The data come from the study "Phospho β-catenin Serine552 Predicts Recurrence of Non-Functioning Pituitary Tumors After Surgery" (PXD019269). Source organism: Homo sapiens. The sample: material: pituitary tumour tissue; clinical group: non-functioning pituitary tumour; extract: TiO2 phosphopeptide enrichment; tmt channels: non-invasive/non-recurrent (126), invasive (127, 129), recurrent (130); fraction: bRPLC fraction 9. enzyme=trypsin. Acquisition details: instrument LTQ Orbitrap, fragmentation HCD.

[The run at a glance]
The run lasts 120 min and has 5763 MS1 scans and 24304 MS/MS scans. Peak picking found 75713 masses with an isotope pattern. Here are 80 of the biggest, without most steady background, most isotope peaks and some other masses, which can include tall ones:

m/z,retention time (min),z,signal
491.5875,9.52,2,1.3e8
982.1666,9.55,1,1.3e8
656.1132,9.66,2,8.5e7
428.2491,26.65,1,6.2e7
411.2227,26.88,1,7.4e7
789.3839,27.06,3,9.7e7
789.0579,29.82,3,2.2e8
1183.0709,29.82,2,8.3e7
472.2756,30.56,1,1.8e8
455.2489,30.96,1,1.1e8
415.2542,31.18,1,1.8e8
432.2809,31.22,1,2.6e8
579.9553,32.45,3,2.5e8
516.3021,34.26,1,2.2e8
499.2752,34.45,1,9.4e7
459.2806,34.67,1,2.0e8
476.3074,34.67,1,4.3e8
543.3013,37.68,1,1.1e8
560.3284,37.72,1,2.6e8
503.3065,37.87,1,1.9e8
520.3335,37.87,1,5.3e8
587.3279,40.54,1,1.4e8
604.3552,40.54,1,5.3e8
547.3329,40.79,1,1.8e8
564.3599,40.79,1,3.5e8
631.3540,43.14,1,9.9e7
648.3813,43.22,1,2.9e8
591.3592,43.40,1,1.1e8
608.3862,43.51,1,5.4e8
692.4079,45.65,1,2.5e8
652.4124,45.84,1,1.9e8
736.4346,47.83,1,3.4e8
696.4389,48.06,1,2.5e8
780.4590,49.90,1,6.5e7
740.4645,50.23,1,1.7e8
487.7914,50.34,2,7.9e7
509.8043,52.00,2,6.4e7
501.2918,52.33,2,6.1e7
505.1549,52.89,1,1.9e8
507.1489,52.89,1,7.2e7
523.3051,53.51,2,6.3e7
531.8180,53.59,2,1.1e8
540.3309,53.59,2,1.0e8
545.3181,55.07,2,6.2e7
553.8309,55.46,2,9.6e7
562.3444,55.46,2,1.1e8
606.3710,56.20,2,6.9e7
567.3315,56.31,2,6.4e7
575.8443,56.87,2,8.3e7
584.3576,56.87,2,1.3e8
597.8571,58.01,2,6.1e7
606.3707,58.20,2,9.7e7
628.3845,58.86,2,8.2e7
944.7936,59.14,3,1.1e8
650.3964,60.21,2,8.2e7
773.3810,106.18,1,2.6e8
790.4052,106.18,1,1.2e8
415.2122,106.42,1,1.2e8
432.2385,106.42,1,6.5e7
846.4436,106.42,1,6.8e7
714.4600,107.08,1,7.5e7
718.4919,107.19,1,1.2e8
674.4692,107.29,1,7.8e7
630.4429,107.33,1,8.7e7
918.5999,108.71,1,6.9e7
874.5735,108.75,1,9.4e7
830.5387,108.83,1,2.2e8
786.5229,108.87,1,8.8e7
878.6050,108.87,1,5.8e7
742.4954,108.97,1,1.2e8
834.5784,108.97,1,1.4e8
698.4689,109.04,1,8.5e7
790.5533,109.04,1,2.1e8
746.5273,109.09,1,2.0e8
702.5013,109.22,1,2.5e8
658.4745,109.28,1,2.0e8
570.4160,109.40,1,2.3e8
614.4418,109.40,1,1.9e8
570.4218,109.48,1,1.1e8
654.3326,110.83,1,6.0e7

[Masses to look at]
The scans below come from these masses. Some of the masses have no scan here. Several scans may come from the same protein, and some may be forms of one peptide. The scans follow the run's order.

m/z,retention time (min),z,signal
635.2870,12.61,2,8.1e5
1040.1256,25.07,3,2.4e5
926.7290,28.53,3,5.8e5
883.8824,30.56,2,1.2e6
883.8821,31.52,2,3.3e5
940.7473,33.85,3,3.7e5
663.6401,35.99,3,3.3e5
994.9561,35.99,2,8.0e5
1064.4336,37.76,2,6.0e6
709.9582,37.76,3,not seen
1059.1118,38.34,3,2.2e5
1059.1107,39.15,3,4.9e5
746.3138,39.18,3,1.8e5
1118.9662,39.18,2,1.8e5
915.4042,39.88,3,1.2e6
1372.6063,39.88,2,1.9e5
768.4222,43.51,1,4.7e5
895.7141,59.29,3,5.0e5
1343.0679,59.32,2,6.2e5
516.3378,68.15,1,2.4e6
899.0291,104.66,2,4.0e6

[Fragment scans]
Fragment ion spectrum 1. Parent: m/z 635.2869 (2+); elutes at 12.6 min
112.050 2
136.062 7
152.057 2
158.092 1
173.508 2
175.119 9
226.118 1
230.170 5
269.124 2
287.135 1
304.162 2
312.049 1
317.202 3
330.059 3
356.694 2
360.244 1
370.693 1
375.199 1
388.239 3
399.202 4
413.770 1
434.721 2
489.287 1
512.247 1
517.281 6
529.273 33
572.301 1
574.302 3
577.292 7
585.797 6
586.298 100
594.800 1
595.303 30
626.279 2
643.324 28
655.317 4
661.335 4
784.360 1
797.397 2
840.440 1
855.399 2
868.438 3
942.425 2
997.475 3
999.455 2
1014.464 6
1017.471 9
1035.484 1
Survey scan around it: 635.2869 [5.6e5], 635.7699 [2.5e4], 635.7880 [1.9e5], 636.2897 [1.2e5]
Match: (tmt)-SAEGS(ph)PGAER
Est. probability: 0.99
Other candidates: -
Protein: A-kinase anchor protein 5 (AKAP5, P24588)
Interpreted peaks:
* 586.298 = precursor-98^2
* 529.273 = y5
* 643.324 = b5-98
* 175.119 = y1
* 517.281 = b3
* 230.170 = cleaved tag
* 655.317 = y7-98
* 868.438 = b8-98
* 997.475 = b9-98
* 317.202 = b1
* 574.302 = b4
* 388.239 = b2
* 304.162 = y2
* 855.399 = y9-98
* 797.397 = b7-98
* 626.279 = precursor-18^2
* 158.092 = y1-17
* 287.135 = y2-17
* 375.199 = y3
* 226.118 = int PGA
* 512.247 = y5-17
* 784.360 = y8-98
* 360.244 = a2
* 489.287 = a3

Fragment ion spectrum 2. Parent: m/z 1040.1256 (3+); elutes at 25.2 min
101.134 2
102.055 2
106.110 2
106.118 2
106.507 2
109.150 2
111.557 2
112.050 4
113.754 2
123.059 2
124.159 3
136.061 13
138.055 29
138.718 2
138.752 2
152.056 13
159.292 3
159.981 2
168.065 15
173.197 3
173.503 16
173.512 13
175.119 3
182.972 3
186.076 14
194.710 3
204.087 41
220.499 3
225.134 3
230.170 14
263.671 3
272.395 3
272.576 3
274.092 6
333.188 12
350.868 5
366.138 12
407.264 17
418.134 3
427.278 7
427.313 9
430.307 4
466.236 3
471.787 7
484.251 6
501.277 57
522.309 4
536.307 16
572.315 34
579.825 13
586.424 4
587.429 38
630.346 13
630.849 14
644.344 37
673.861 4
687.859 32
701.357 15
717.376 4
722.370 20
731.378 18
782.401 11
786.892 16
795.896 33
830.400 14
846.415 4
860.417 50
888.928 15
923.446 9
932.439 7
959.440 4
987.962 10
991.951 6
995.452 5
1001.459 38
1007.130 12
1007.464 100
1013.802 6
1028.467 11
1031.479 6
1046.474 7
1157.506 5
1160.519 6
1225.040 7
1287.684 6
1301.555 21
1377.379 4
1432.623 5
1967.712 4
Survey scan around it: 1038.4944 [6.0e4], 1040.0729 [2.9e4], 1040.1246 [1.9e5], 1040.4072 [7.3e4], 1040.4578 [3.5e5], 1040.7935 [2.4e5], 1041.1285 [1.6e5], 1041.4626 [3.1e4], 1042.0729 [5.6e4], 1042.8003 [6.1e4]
Match: (tmt)-K(tmt)PEEESESSEEGS(ph)ESEEEAPAGTR
Est. probability: 0.90
Other candidates: (tmt)-K(tmt)PEEESESSEEGSES(ph)EEEAPAGTR (confidence 0.05)
The fragments leave the site open.
Protein: Treacle protein (TCOF1, Q13428)
Interpreted peaks (first sequence):
* 1007.464 = precursor-98^3
* 501.277 = y5
* 860.417 = b11^2
* 587.429 = b1
* 644.344 = b7^2
* 572.315 = y6
* 795.896 = b10^2
* 687.859 = b8^2
* 1301.555 = y13-98
* 722.370 = b9-18^2
* 731.378 = b9^2
* 407.264 = b3^2
* 536.307 = b5^2
* 786.892 = b10-18^2
* 888.928 = b12^2
* 701.357 = y7
* 230.170 = cleaved tag
* 830.400 = y8
* 579.825 = b6^2
* 333.188 = y3
* 1028.467 = y10-18
* 987.962 = b14-98^2
* 923.446 = b13-98^2
* 1225.040 = b18-98^2
* 1046.474 = y10
* 471.787 = b4^2
* 1160.519 = b17-98^2
* 1287.684 = b7
* 1031.479 = b15-98^2
* 484.251 = y5-17
* 1157.506 = y11-18
* 959.440 = y9
* 175.119 = y1
* 102.055 = Imm-E

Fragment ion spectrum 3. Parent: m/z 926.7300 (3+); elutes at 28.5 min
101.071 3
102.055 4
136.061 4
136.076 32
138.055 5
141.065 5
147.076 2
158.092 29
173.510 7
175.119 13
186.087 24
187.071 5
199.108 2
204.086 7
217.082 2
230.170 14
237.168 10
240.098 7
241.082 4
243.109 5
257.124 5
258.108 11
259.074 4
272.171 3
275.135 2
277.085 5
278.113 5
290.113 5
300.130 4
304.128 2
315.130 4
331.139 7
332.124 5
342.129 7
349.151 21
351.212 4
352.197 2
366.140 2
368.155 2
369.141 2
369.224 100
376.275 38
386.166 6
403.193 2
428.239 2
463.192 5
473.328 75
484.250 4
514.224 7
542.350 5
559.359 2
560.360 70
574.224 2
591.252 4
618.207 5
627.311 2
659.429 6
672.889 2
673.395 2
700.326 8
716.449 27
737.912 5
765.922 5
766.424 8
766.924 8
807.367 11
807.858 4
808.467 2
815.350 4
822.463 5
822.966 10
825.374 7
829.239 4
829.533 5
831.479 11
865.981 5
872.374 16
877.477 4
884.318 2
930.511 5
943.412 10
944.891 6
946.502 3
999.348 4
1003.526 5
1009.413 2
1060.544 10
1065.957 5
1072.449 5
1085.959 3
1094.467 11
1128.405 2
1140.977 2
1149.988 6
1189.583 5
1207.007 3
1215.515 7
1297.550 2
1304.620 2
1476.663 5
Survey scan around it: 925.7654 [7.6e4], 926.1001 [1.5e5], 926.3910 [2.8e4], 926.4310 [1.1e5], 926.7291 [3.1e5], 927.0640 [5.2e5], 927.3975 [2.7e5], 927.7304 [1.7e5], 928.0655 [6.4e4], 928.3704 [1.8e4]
Match: NAYNQGLEC(cam)DHGDDEGGDDGVSPK(tmt)
Est. probability: 0.99
Other candidates: -
Protein: Inositol 1,4,5-trisphosphate-gated calcium channel ITPR2 (ITPR2, Q14571)
Interpreted peaks:
* 473.328 = y2
* 560.360 = y3
* 376.275 = y1
* 136.076 = Imm-Y
* 158.092 = a2
* 716.449 = y5
* 186.087 = b2
* 349.151 = b3
* 230.170 = cleaved tag
* 831.479 = y6
* 1094.467 = y19^2
* 807.367 = y14^2
* 237.168 = y2^2
* 1060.544 = y9
* 331.139 = b3-18
* 1215.515 = y21^2
* 1149.988 = y20-17^2
* 944.891 = y16^2
* 659.429 = y4
* 1065.957 = y18^2
* 1189.583 = y10
* 1003.526 = y8
* 278.113 = int YN
* 243.109 = int NQ
* 187.071 = int EG
* 332.124 = b3-17
* 463.192 = b4
* 1476.663 = y13
* 542.350 = y3-18
* 102.055 = Imm-E
* 591.252 = b5
* 300.130 = int NQG
* 946.502 = y7
* 272.171 = y3-17^2
* 101.071 = Imm-Q
* 1207.007 = y21-17^2
* 1085.959 = y19-17^2
* 574.224 = b5-17
* 1009.413 = y17^2
* 1304.620 = y11

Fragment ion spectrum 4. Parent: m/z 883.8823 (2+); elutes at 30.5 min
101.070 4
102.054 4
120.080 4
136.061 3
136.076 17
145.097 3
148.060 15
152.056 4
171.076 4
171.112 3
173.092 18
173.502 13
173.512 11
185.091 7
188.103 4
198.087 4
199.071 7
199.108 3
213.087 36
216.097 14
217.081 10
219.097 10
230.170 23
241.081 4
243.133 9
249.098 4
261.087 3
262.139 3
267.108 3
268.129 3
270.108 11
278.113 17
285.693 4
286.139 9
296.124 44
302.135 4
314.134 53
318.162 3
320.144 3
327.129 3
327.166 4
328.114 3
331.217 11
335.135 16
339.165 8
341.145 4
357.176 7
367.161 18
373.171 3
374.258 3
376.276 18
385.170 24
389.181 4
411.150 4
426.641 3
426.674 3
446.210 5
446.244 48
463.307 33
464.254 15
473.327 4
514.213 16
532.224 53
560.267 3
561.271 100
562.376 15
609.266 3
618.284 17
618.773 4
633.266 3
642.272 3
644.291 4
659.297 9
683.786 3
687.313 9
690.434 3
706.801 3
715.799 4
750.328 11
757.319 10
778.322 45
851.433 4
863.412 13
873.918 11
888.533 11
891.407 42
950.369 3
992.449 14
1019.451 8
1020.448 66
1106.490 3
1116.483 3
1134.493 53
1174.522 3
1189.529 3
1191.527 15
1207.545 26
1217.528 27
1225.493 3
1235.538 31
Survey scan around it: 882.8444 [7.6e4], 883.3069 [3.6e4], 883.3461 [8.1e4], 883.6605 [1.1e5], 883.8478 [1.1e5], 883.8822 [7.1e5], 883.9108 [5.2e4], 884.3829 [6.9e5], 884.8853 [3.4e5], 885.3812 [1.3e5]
Match: (tmt)-TDDGC(cam)LENTPDTAE
Est. probability: 0.99
Other candidates: -
Protein: a variant or close relative of Neuroendocrine protein 7B2 (SCG5, P05408)
Interpreted peaks:
* 561.271 = b3
* 1020.448 = b7
* 1134.493 = b8
* 314.134 = int TPD
* 532.224 = y5
* 446.244 = b2
* 778.322 = b5
* 296.124 = int TPD-18
* 891.407 = b6
* 213.087 = int PD
* 1235.538 = b9
* 1217.528 = b9-18
* 1207.545 = a9
* 385.170 = int PDTA
* 230.170 = cleaved tag
* 173.092 = int TA
* 514.213 = y5-18
* 148.060 = y1
* 992.449 = a7
* 216.097 = int NT
* 863.412 = a6
* 331.217 = b1
* 750.328 = a5
* 219.097 = y2
* 217.081 = int DT
* 243.133 = int LE
* 339.165 = int LEN-18
* 199.071 = int DT-18
* 185.091 = int PD-28
* 357.176 = int LEN
* 102.054 = Imm-E
* 302.135 = y3-18
* 188.103 = int NT-28
* 198.087 = int NT-18
* 1106.490 = a8
* 633.266 = y6
* 320.144 = y3
* 171.112 = int TP-28
* 1116.483 = b8-18
* 145.097 = int TA-28
* 199.108 = int TP

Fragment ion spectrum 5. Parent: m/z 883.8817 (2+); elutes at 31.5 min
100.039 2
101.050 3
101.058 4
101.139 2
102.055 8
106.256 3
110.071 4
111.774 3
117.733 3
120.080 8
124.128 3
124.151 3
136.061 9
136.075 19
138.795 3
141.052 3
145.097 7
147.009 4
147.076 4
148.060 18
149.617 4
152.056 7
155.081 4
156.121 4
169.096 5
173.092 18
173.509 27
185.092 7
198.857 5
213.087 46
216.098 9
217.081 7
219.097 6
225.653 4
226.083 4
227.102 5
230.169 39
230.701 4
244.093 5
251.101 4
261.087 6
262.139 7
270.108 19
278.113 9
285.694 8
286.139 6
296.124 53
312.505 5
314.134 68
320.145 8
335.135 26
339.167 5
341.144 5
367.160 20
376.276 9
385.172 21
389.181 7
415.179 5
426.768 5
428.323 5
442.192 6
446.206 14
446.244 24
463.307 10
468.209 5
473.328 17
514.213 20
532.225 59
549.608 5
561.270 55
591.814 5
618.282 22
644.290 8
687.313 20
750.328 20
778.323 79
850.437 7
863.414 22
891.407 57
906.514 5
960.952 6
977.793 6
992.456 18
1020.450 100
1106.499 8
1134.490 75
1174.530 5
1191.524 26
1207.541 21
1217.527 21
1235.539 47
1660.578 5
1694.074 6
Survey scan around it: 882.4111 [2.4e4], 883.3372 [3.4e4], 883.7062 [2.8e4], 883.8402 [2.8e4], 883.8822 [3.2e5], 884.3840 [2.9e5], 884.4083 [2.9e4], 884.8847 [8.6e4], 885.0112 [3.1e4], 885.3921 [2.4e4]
Same precursor as scan 4. Recurring here: that scan's b6, b7, b8, b9, y1, y2, y3 and y5.
Match: (tmt)-TDDGC(cam)LENTPDTAE
Est. probability: 0.99
Other candidates: -
Protein: a variant or close relative of Neuroendocrine protein 7B2 (SCG5, P05408)
Interpreted peaks:
* 1020.450 = b7
* 778.323 = b5
* 1134.490 = b8
* 314.134 = int TPD
* 532.225 = y5
* 891.407 = b6
* 561.270 = b3
* 296.124 = int TPD-18
* 1235.539 = b9
* 213.087 = int PD
* 230.169 = cleaved tag
* 446.244 = b2
* 863.414 = a6
* 1207.541 = a9
* 1217.527 = b9-18
* 385.172 = int PDTA
* 514.213 = y5-18
* 750.328 = a5
* 992.456 = a7
* 173.092 = int TA
* 148.060 = y1
* 216.098 = int NT
* 102.055 = Imm-E
* 320.145 = y3
* 1106.499 = a8
* 217.081 = int DT
* 185.092 = int PD-28
* 145.097 = int TA-28
* 219.097 = y2
* 442.192 = int ENTP
* 244.093 = int EN
* 415.179 = int TPDT
* 226.083 = int EN-18
* 155.081 = int TA-18

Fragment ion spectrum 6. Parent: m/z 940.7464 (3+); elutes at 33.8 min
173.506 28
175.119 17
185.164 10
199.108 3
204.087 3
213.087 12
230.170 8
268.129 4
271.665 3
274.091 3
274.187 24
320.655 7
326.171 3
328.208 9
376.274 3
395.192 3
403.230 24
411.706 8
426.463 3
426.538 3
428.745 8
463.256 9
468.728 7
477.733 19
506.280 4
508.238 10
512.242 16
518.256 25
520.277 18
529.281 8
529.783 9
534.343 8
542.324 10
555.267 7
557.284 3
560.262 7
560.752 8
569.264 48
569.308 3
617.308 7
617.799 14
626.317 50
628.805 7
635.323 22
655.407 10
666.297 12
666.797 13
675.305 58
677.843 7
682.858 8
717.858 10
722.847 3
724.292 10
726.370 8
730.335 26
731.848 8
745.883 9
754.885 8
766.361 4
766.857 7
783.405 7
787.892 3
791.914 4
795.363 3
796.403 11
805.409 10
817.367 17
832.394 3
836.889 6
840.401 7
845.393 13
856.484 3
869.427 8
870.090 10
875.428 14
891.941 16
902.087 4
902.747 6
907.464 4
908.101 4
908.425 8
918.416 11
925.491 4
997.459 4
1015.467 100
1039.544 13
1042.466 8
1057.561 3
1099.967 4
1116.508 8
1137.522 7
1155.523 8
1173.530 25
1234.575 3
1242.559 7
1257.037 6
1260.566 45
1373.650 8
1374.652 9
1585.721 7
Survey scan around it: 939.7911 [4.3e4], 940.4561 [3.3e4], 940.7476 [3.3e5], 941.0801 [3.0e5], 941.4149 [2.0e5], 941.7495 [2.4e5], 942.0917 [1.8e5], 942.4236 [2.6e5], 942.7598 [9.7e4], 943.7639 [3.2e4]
Match: (tmt)-S(ph)RSLSNS(ph)NPDISGTPTSPDDEVR
Est. probability: 0.60
Other candidates: (tmt)-SRS(ph)LSNS(ph)NPDISGTPTSPDDEVR (confidence 0.35)
The fragments leave the site open.
Protein: Dedicator of cytokinesis protein 7 (DOCK7, Q96N67)
Interpreted peaks (first sequence):
* 1015.467 = y9
* 675.305 = b10-98^2
* 569.264 = b8-98^2
* 1260.566 = y12
* 730.335 = y6
* 518.256 = y4
* 1173.530 = y11
* 403.230 = y3
* 274.187 = y2
* 477.733 = b6^2
* 175.119 = y1
* 817.367 = y7
* 512.242 = b7-98^2
* 213.087 = int PD
* 918.416 = y8
* 542.324 = b3-98
* 655.407 = b4-98
* 508.238 = y9^2
* 724.292 = b10^2
* 1374.652 = y13 13C
* 328.208 = b4-98^2
* 411.706 = b5-18^2
* 1116.508 = y10
* 1373.650 = y13
* 1155.523 = y11-18
* 428.745 = b6-98^2
* 731.848 = b11-98^2
* 230.170 = cleaved tag
* 468.728 = b6-18^2
* 1137.522 = b8-98
* 1585.721 = y15
* 320.655 = b3^2
* 1242.559 = y12-18
* 997.459 = y9-18
* 856.484 = b6-98
* 271.665 = b3-98^2
* 199.108 = int TP
* 1234.575 = b9-98
* 326.171 = int PDI

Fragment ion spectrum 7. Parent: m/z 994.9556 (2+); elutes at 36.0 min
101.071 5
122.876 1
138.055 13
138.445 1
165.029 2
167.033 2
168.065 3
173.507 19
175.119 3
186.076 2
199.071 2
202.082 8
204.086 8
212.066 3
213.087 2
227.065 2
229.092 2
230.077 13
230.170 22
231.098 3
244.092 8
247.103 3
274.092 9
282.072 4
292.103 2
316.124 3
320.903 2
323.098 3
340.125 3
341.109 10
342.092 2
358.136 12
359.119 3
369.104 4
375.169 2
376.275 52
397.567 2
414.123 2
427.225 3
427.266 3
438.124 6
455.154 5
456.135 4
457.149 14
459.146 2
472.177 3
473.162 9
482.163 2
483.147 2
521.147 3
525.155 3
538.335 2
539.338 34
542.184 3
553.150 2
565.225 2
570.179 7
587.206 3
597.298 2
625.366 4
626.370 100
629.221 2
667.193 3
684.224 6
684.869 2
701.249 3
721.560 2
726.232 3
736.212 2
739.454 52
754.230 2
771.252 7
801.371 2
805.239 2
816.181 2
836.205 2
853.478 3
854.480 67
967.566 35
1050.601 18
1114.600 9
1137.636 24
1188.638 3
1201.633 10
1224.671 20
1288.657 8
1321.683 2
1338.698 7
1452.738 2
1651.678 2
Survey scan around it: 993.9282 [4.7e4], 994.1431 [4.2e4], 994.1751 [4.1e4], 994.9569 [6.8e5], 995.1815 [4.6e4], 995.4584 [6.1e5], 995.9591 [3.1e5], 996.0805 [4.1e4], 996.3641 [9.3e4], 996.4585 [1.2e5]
Match: NDQDNNSSM(ox)IDISYK(tmt)
Est. probability: 0.99
Other candidates: -
Protein: Intermembrane lipid transfer protein VPS13C (VPS13C, Q709C8)
Interpreted peaks:
* 626.370 = y3
* 854.480 = y5
* 739.454 = y4
* 376.275 = y1
* 967.566 = y6
* 539.338 = y2
* 1137.636 = y8-64
* 230.170 = cleaved tag
* 1224.671 = y9-64
* 1050.601 = y7-64
* 230.077 = b2
* 358.136 = b3
* 341.109 = b3-17
* 1201.633 = y8
* 1114.600 = y7
* 473.162 = b4
* 244.092 = int DQ
* 202.082 = a2
* 1288.657 = y9
* 570.179 = b5-17
* 771.252 = b7-17
* 684.224 = b6-17
* 455.154 = b4-18
* 101.071 = Imm-Q
* 456.135 = b4-17
* 340.125 = b3-18
* 212.066 = b2-18
* 472.177 = int QDNN
* 587.206 = b5
* 701.249 = b6
* 359.119 = int DQD
* 316.124 = int NNS
* 229.092 = int NN

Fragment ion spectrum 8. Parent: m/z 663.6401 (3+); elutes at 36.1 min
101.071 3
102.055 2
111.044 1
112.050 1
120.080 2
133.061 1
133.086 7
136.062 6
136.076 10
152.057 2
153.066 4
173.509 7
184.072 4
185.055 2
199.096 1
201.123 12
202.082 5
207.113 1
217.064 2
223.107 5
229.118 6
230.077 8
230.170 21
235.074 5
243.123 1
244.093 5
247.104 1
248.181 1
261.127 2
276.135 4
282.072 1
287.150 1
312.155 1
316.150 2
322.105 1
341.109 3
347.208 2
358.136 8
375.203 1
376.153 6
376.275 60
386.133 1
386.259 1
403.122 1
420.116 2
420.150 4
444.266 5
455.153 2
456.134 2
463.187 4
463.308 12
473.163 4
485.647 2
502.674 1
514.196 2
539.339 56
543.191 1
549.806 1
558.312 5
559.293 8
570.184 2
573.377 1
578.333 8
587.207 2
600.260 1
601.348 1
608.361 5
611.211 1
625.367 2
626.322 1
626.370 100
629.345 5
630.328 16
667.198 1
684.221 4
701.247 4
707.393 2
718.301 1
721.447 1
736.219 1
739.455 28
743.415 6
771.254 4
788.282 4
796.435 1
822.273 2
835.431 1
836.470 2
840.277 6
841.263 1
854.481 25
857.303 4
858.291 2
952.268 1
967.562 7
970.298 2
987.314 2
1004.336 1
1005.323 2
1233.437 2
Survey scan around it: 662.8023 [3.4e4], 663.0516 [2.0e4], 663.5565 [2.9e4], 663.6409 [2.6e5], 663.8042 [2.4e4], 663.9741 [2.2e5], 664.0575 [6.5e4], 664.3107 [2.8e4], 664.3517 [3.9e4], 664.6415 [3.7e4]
The same neutral mass as scan 7, at another charge and at about the same time. Shared peaks include scan 7's b5, b6, y1, y2, y3, y4, y5 and y6.
Match: NDQDNNSSM(ox)IDISYK(tmt)
Est. probability: 0.99
Other candidates: -
Protein: Intermembrane lipid transfer protein VPS13C (VPS13C, Q709C8)
Interpreted peaks:
* 626.370 = y3
* 376.275 = y1
* 539.339 = y2
* 739.455 = y4
* 854.481 = y5
* 230.170 = cleaved tag
* 201.123 = int IS
* 136.076 = Imm-Y
* 230.077 = b2
* 358.136 = b3
* 967.562 = y6
* 376.153 = int M(ox)ID
* 229.118 = int ID
* 608.361 = y3-18
* 202.082 = a2
* 244.093 = int DQ
* 235.074 = int SM(ox)
* 684.221 = b6-17
* 473.163 = b4
* 771.254 = b7-17
* 701.247 = b6
* 788.282 = b7
* 857.303 = b8-18
* 463.187 = int SM(ox)ID
* 101.071 = Imm-Q
* 341.109 = b3-17
* 456.134 = b4-17
* 836.470 = y5-18
* 316.150 = int DIS
* 1005.323 = b9-17
* 455.153 = b4-18
* 261.127 = int M(ox)I
* 587.207 = b5
* 570.184 = b5-17
* 858.291 = b8-17
* 1233.437 = b11-17
* 217.064 = int SM(ox)-18
* 322.105 = int SSM(ox)
* 721.447 = y4-18
* 1004.336 = b9-18

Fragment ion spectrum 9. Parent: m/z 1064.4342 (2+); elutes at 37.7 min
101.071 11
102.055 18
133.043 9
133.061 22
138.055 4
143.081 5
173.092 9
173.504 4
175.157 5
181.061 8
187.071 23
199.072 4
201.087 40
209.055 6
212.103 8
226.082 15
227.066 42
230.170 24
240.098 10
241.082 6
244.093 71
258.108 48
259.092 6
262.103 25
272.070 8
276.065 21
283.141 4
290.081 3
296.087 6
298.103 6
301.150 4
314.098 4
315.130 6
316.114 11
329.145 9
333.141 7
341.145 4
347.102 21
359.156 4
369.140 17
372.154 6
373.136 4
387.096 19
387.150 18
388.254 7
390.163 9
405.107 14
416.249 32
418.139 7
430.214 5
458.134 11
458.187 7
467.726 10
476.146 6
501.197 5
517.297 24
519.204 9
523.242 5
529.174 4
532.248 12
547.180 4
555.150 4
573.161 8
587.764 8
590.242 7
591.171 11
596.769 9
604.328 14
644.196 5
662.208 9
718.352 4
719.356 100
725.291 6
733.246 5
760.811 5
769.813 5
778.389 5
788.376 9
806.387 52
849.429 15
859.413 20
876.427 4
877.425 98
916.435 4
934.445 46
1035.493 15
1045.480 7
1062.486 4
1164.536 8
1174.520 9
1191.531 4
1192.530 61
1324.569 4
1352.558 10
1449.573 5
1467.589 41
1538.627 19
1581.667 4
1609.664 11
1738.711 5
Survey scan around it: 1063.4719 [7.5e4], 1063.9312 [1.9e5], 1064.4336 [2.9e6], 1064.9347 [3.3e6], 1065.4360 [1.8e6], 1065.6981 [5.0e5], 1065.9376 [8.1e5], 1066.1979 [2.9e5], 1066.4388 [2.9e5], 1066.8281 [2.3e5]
Match: (tmt)-WTSDSAGEEC(cam)DAAEGAEN
Est. probability: 0.99
Other candidates: -
Protein: 14-3-3 protein theta (YWHAQ, P27348)
Interpreted peaks:
* 719.356 = b4
* 877.425 = b6
* 244.093 = y2-18
* 1192.530 = b9
* 806.387 = b5
* 258.108 = int AGE
* 934.445 = b7
* 1467.589 = b11
* 201.087 = int AE
* 416.249 = b1
* 262.103 = y2
* 517.297 = b2
* 230.170 = cleaved tag
* 187.071 = int GE
* 133.061 = y1
* 347.102 = int C(cam)DA
* 276.065 = int C(cam)D
* 859.413 = b6-18
* 387.096 = int EC(cam)D-18
* 1538.627 = b12
* 102.055 = Imm-E
* 387.150 = int AGEE
* 849.429 = a6
* 405.107 = int EC(cam)D
* 604.328 = b3
* 1609.664 = b13
* 316.114 = y3-17
* 240.098 = int AGE-18
* 1352.558 = b10
* 390.163 = y4
* 329.145 = int AAEG
* 173.092 = int AE-28
* 788.376 = b5-18
* 519.204 = y5
* 133.043 = Imm-C(cam)
* 1174.520 = b9-18
* 272.070 = int EC(cam)-18
* 1164.536 = a9
* 333.141 = y3
* 388.254 = a1
* 590.242 = y6
* 1045.480 = b8-18
* 418.139 = int C(cam)DAA
* 315.130 = y3-18
* 476.146 = int GEEC(cam)
* 372.154 = y4-18
* 259.092 = int EE
* 241.082 = int EE-18
* 143.081 = int AA
* 501.197 = y5-18
* 1449.573 = b11-18
* 1738.711 = b14
* 778.389 = a5
* 373.136 = y4-17
* 1324.569 = a10
* 916.435 = b7-18
* 1581.667 = a13
* 290.081 = int EC(cam)

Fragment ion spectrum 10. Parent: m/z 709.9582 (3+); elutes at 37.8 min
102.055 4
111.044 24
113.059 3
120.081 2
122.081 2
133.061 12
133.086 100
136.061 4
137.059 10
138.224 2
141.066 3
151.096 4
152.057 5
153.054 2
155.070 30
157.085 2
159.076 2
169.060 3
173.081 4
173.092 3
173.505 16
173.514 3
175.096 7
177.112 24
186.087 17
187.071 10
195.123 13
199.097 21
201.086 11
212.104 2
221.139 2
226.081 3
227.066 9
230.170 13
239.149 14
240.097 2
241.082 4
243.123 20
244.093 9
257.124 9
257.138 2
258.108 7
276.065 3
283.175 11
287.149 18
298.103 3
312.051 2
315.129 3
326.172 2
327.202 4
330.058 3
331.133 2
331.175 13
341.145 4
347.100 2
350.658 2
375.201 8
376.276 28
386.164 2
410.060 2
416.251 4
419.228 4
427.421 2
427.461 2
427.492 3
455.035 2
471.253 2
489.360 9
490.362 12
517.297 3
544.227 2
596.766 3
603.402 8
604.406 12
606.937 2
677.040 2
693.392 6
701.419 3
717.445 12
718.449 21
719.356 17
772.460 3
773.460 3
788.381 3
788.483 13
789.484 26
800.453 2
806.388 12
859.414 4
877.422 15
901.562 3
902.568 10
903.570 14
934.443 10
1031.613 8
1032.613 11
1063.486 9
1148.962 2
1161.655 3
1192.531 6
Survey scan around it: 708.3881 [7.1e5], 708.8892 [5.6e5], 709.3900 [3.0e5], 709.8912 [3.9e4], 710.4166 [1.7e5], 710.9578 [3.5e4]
Same neutral mass as scan 9, in a different charge state and at about the same time. The peaks in common include that scan's b1, b2, b4, b5, b6, b7, b9 and y1.
Match: (tmt)-WTSDSAGEEC(cam)DAAEGAEN
Est. probability: 0.90
Other candidates: -
Protein: 14-3-3 protein theta (YWHAQ, P27348)
Interpreted peaks:
* 719.356 = b4
* 877.422 = b6
* 230.170 = cleaved tag
* 133.061 = y1
* 806.388 = b5
* 934.443 = b7
* 244.093 = y2-18
* 1063.486 = b8
* 1192.531 = b9
* 102.055 = Imm-E
* 859.414 = b6-18
* 416.251 = b1
* 517.297 = b2
* 788.381 = b5-18
* 315.129 = y3-18

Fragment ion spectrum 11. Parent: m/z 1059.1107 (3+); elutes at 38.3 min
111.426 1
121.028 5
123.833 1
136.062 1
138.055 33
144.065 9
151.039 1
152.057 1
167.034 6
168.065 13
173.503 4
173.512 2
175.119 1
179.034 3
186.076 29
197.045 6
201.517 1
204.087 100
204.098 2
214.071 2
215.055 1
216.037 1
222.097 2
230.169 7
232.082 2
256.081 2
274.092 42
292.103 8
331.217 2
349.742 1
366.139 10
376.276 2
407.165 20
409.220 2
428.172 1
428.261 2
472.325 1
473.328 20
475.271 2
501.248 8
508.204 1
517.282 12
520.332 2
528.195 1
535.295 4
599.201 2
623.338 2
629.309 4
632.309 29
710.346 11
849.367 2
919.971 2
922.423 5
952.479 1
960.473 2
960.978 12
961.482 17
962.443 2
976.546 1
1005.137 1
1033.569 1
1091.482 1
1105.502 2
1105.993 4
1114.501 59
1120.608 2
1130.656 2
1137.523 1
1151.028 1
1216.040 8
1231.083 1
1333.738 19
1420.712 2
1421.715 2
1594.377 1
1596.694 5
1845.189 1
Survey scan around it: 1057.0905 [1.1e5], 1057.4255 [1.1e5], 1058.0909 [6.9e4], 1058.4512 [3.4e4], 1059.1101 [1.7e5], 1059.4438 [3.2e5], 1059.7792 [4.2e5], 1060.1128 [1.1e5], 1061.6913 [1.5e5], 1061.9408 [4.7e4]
Match: (tmt)-TADDGC(cam)LENTPDTAEFSR + O-linked sugar of composition HexNAc1Hex1NeuAc2 (+947.323 Da) (site open)
Est. probability: 0.90
Other candidates: -
Protein: Neuroendocrine protein 7B2 (SCG5, P05408)
Interpreted peaks:
* 204.087 = oxonium HexNAc
* 1114.501 = Y0^2
* 274.092 = oxonium NeuAc-H2O
* 138.055 = oxonium HexNAc fragment
* 186.076 = oxonium HexNAc-H2O
* 632.309 = b4
* 168.065 = oxonium HexNAc-2H2O
* 517.282 = b3
* 710.346 = y6
* 366.139 = oxonium HexHexNAc
* 144.065 = oxonium HexNAc fragment
* 1216.040 = Y1^2
* 292.103 = oxonium NeuAc
* 230.169 = cleaved tag
* 1596.694 = y14
* 922.423 = y8
* 331.217 = b1
* 409.220 = y3
* 849.367 = b6
* 962.443 = b7
* 1137.523 = y10
* 175.119 = y1
* 1091.482 = b8

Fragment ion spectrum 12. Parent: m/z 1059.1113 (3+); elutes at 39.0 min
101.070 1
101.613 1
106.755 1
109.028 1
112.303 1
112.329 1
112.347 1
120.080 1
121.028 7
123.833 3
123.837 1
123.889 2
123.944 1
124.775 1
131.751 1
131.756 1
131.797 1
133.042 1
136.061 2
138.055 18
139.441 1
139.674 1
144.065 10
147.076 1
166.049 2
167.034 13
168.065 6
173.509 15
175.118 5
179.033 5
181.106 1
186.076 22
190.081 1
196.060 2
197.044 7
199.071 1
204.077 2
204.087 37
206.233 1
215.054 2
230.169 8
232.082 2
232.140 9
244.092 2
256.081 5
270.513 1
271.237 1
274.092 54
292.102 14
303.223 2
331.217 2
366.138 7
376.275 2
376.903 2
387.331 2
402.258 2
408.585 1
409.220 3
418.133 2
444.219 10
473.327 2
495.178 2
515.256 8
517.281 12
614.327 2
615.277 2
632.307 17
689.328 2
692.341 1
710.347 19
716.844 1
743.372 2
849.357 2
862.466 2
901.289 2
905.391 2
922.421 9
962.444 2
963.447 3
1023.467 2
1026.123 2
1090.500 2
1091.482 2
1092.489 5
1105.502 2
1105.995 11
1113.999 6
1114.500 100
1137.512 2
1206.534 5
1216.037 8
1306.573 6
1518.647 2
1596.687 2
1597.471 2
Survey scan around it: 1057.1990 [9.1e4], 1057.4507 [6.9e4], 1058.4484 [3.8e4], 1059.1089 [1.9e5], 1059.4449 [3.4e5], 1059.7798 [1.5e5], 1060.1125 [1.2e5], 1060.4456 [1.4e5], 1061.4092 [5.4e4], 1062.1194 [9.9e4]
Match: (tmt)-TADDGC(cam)LENTPDTAEFSR plus O-linked sugar of composition HexNAc1Hex1NeuAc2 (+947.323 Da), site not determined
Est. probability: 0.90
Other candidates: -
Protein: Neuroendocrine protein 7B2 (SCG5, P05408)
Interpreted peaks:
* 1114.500 = Y0^2
* 274.092 = oxonium NeuAc-H2O
* 204.087 = oxonium HexNAc
* 186.076 = oxonium HexNAc-H2O
* 710.347 = y6
* 138.055 = oxonium HexNAc fragment
* 632.307 = b4
* 292.102 = oxonium NeuAc
* 517.281 = b3
* 144.065 = oxonium HexNAc fragment
* 922.421 = y8
* 1216.037 = Y1^2
* 230.169 = cleaved tag
* 366.138 = oxonium HexHexNAc
* 168.065 = oxonium HexNAc-2H2O
* 1306.573 = b10
* 175.118 = y1
* 409.220 = y3
* 331.217 = b1
* 1023.467 = y9
* 1596.687 = y14
* 1091.482 = b8
* 1518.647 = b12
* 849.357 = b6
* 1137.512 = y10
* 962.444 = b7
* 244.092 = int EN
* 905.391 = y8-17
* 303.223 = a1
* 402.258 = b2
* 689.328 = b5
* 692.341 = y6-18
* 120.080 = Imm-F
* 133.042 = Imm-C(cam)

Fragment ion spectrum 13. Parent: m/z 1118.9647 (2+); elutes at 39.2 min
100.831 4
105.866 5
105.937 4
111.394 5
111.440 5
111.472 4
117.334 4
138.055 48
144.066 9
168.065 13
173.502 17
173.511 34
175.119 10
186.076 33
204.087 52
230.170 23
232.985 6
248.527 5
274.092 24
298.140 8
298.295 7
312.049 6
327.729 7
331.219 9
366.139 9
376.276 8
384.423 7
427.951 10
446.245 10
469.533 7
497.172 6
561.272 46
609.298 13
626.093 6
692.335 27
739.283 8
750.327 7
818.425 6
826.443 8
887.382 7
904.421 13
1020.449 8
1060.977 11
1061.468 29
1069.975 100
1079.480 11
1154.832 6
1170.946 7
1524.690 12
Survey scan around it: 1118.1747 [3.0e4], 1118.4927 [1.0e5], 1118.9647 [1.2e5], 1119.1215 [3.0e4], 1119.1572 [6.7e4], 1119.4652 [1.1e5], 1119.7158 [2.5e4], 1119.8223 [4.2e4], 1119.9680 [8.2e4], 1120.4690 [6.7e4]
Relative to scan 4, this peptide measures about 470.16 Da heavier. Shared peaks include that scan's b1, b2, b3 and b7.
Match: (tmt)-TDDGC(cam)LENTPDT(ph)AEFSR
Est. probability: 0.90
Other candidates: (tmt)-TDDGC(cam)LENTPDTAEFS(ph)R (confidence 0.10)
The fragments leave the site open.
Protein: a variant or close relative of Neuroendocrine protein 7B2 (SCG5, P05408)
Interpreted peaks (first sequence):
* 1069.975 = precursor-98^2
* 561.272 = b3
* 692.335 = y6-98
* 230.170 = cleaved tag
* 904.421 = y8-98
* 609.298 = y5
* 175.119 = y1
* 446.245 = b2
* 331.219 = b1
* 1020.449 = b7

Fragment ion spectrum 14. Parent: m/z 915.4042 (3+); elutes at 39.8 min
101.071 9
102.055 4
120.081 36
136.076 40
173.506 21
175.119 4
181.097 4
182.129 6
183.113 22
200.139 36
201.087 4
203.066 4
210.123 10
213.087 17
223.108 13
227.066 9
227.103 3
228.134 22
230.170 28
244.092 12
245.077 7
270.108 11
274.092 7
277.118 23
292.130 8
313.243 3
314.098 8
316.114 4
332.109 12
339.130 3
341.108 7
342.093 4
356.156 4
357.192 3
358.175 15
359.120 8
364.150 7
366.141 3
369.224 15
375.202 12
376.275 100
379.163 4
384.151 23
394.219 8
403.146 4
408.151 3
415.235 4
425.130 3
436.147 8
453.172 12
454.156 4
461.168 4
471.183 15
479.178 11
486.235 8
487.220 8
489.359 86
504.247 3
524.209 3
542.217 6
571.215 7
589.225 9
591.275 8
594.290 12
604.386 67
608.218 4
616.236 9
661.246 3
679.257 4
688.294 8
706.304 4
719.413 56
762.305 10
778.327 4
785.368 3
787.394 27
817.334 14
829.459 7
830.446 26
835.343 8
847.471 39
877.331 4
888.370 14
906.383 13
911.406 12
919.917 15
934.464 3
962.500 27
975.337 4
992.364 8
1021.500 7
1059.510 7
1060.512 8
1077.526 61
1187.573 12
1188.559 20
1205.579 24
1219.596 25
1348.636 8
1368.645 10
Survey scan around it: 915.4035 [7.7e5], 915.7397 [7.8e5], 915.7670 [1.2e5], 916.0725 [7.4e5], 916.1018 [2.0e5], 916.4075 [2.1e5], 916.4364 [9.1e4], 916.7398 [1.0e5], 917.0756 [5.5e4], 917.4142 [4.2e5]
Match: QVFESDEAPDGNSYQDDQDDLK(tmt)
Est. probability: 0.99
Other candidates: -
Protein: Dedicator of cytokinesis protein 7 (DOCK7, Q96N67)
Interpreted peaks:
* 376.275 = y1
* 489.359 = y2
* 604.386 = y3
* 1077.526 = y7
* 719.413 = y4
* 136.076 = Imm-Y
* 847.471 = y5
* 200.139 = a2
* 120.081 = Imm-F
* 230.170 = cleaved tag
* 962.500 = y6
* 830.446 = y5-17
* 1205.579 = y8
* 384.151 = int PDGN
* 277.118 = int FE
* 228.134 = b2
* 1188.559 = y8-17
* 213.087 = int PD
* 471.183 = int PDGNS
* 358.175 = b3-17
* 919.917 = y14^2
* 888.370 = b8-18
* 817.334 = b7-18
* 906.383 = b8
* 332.109 = int ESD
* 375.202 = b3
* 1187.573 = y8-18
* 594.290 = y8-18^2
* 244.092 = int QD
* 911.406 = y14-17^2
* 479.178 = int FESD
* 270.108 = int PDG
* 1368.645 = y9
* 210.123 = b2-18
* 227.066 = int DE-18
* 101.071 = a1
* 487.220 = b4-17
* 486.235 = b4-18
* 688.294 = b6-18
* 359.120 = int QDD
* 835.343 = b7
* 292.130 = int YQ
* 314.098 = int ESD-18
* 591.275 = b5
* 1060.512 = y7-18 13C
* 829.459 = y5-18
* 1059.510 = y7-18
* 364.150 = int FES
* 245.077 = int DE
* 203.066 = int SD
* 403.146 = int SDEA
* 706.304 = b6
* 201.087 = int EA
* 415.235 = y5-18^2
* 102.055 = Imm-E
* 316.114 = int DEA
* 379.163 = int SYQ
* 785.368 = y11^2
* 504.247 = b4
* 357.192 = b3-18

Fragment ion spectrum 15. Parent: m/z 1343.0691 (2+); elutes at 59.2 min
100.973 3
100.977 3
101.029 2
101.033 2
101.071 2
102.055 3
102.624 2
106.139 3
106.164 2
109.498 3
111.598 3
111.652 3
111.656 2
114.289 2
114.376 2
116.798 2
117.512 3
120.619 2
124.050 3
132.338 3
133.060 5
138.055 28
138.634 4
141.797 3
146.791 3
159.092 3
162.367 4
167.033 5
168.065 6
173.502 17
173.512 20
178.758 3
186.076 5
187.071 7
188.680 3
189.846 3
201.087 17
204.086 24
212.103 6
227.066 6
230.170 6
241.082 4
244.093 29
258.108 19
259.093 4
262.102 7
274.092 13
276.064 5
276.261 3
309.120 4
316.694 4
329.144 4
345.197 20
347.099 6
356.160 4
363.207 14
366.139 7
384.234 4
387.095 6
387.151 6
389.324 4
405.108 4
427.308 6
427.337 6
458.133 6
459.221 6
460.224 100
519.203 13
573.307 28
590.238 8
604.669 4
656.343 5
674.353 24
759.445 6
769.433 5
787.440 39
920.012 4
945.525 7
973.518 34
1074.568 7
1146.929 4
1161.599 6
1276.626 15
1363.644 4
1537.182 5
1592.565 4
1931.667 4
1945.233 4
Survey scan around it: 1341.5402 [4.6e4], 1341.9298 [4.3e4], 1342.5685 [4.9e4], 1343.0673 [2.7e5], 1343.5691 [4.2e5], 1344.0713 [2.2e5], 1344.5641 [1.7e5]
Compared with scan 9, the neutral mass is about 557.27 Da heavier. The peaks in common include scan 9's y1, y2, y5 and y6. Shifted by that mass: that scan's b1 to 973.518 (b6 here), b2 to 1074.568 (b7 here), b3 to 1161.599 (b8 here), b4 to 1276.626 (b9 here), b5 to 1363.644 (b10 here).
Match: (tmt)-DN(deam)LTLWTSDSAGEEC(cam)DAAEGAEN
Est. probability: 0.99
Other candidates: -
Protein: 14-3-3 protein theta (YWHAQ, P27348)
Interpreted peaks:
* 460.224 = b2
* 787.440 = b5
* 973.518 = b6
* 244.093 = y2-18
* 573.307 = b3
* 674.353 = b4
* 345.197 = b1
* 258.108 = int AGE
* 201.087 = int AE
* 1276.626 = b9
* 519.203 = y5
* 590.238 = y6
* 262.102 = y2
* 1074.568 = b7
* 187.071 = int GE
* 945.525 = a6
* 759.445 = a5
* 347.099 = int C(cam)DA
* 387.151 = int AGEE
* 230.170 = cleaved tag
* 387.095 = int EC(cam)D-18
* 1161.599 = b8
* 276.064 = int C(cam)D
* 656.343 = b4-18
* 769.433 = b5-18
* 133.060 = y1
* 1363.644 = b10
* 259.093 = int EE
* 405.108 = int EC(cam)D
* 329.144 = int AAEG
* 241.082 = int EE-18
* 159.092 = Imm-W
* 102.055 = Imm-E

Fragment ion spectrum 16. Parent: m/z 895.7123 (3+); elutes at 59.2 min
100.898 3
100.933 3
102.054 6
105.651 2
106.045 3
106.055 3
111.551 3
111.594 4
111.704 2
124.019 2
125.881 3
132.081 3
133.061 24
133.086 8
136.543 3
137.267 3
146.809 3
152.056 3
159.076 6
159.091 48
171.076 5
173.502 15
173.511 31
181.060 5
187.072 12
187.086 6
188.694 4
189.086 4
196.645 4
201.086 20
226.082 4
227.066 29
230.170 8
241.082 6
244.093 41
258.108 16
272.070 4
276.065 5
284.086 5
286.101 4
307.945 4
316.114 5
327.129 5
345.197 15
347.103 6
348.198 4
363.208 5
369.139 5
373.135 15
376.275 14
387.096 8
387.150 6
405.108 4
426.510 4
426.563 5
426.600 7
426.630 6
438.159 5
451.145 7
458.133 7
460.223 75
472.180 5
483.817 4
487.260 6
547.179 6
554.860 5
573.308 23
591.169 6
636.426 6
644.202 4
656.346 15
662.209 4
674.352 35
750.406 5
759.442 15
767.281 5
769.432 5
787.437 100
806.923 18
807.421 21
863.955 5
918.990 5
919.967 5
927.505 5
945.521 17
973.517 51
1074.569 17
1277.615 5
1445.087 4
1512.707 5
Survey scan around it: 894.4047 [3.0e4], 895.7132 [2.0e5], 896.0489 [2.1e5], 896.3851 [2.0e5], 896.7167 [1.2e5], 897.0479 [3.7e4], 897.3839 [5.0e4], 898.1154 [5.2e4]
Same neutral mass as scan 15, in a different charge state and at about the same time. The peaks in common include scan 15's b1, b2, b3, b4, b5, b6, b7 and y1.
Match: (tmt)-DN(deam)LTLWTSDSAGEEC(cam)DAAEGAEN
Est. probability: 0.90
Other candidates: -
Protein: 14-3-3 protein theta (YWHAQ, P27348)
Interpreted peaks:
* 787.437 = b5
* 460.223 = b2
* 973.517 = b6
* 159.091 = Imm-W
* 244.093 = y2-18
* 674.352 = b4
* 133.061 = y1
* 573.308 = b3
* 201.086 = int AE
* 1074.569 = b7
* 945.521 = a6
* 258.108 = int AGE
* 759.442 = a5
* 345.197 = b1
* 373.135 = y4-17
* 656.346 = b4-18
* 187.072 = int GE
* 387.096 = int EC(cam)D-18
* 230.170 = cleaved tag
* 159.076 = int SA
* 387.150 = int AGEE
* 347.103 = int C(cam)DA
* 102.054 = Imm-E
* 316.114 = y3-17
* 276.065 = int C(cam)D
* 171.076 = int TS-18
* 769.432 = b5-18
* 405.108 = int EC(cam)D
* 189.086 = int TS

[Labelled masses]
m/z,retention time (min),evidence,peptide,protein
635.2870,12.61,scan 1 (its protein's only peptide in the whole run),(tmt)-SAEGS(ph)PGAER,AKAP5 (rests on one peptide)
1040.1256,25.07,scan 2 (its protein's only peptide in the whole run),(tmt)-K(tmt)PEEESESSEEGS(ph)ESEEEAPAGTR (site uncertain),TCOF1 (rests on one peptide)
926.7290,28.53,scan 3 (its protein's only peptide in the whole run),NAYNQGLEC(cam)DHGDDEGGDDGVSPK(tmt),ITPR2 (rests on one peptide)
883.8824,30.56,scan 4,(tmt)-TDDGC(cam)LENTPDTAE,a variant or close relative of SCG5
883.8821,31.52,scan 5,(tmt)-TDDGC(cam)LENTPDTAE,a variant or close relative of SCG5
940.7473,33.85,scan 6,(tmt)-S(ph)RSLSNS(ph)NPDISGTPTSPDDEVR (site uncertain),DOCK7
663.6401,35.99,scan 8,NDQDNNSSM(ox)IDISYK(tmt),VPS13C
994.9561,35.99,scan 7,NDQDNNSSM(ox)IDISYK(tmt),VPS13C
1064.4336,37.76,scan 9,(tmt)-WTSDSAGEEC(cam)DAAEGAEN,YWHAQ
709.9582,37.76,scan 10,(tmt)-WTSDSAGEEC(cam)DAAEGAEN,YWHAQ
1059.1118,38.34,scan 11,"(tmt)-TADDGC(cam)LENTPDTAEFSR and O-linked sugar of composition HexNAc1Hex1NeuAc2 (+947.323 Da), position not fixed by the fragments",SCG5
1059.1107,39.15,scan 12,"(tmt)-TADDGC(cam)LENTPDTAEFSR plus O-linked sugar of composition HexNAc1Hex1NeuAc2 (+947.323 Da), site not determined",SCG5
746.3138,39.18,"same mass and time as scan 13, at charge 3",(tmt)-TDDGC(cam)LENTPDT(ph)AEFSR (site uncertain),a variant or close relative of SCG5
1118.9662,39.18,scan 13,(tmt)-TDDGC(cam)LENTPDT(ph)AEFSR (site uncertain),a variant or close relative of SCG5
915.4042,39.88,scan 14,QVFESDEAPDGNSYQDDQDDLK(tmt),DOCK7
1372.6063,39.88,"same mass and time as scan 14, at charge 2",QVFESDEAPDGNSYQDDQDDLK(tmt),DOCK7
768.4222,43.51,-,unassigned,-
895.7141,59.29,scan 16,(tmt)-DN(deam)LTLWTSDSAGEEC(cam)DAAEGAEN,YWHAQ
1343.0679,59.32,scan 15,(tmt)-DN(deam)LTLWTSDSAGEEC(cam)DAAEGAEN,YWHAQ
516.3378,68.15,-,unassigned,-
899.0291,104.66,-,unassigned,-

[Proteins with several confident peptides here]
- Scans 4, 5, 11, 12 and 13: 3 peptides of Neuroendocrine protein 7B2 (SCG5, P05408) or of its close relatives.
- Scans 6 and 14: 2 peptides of Dedicator of cytokinesis protein 7 (DOCK7, Q96N67). These scans cover residues 156-177 and 894-916 of its 2140 residues.
- Scans 9, 10, 15 and 16: 2 peptides of 14-3-3 protein theta (YWHAQ, P27348). These scans cover residues 223-245 of its 245 residues.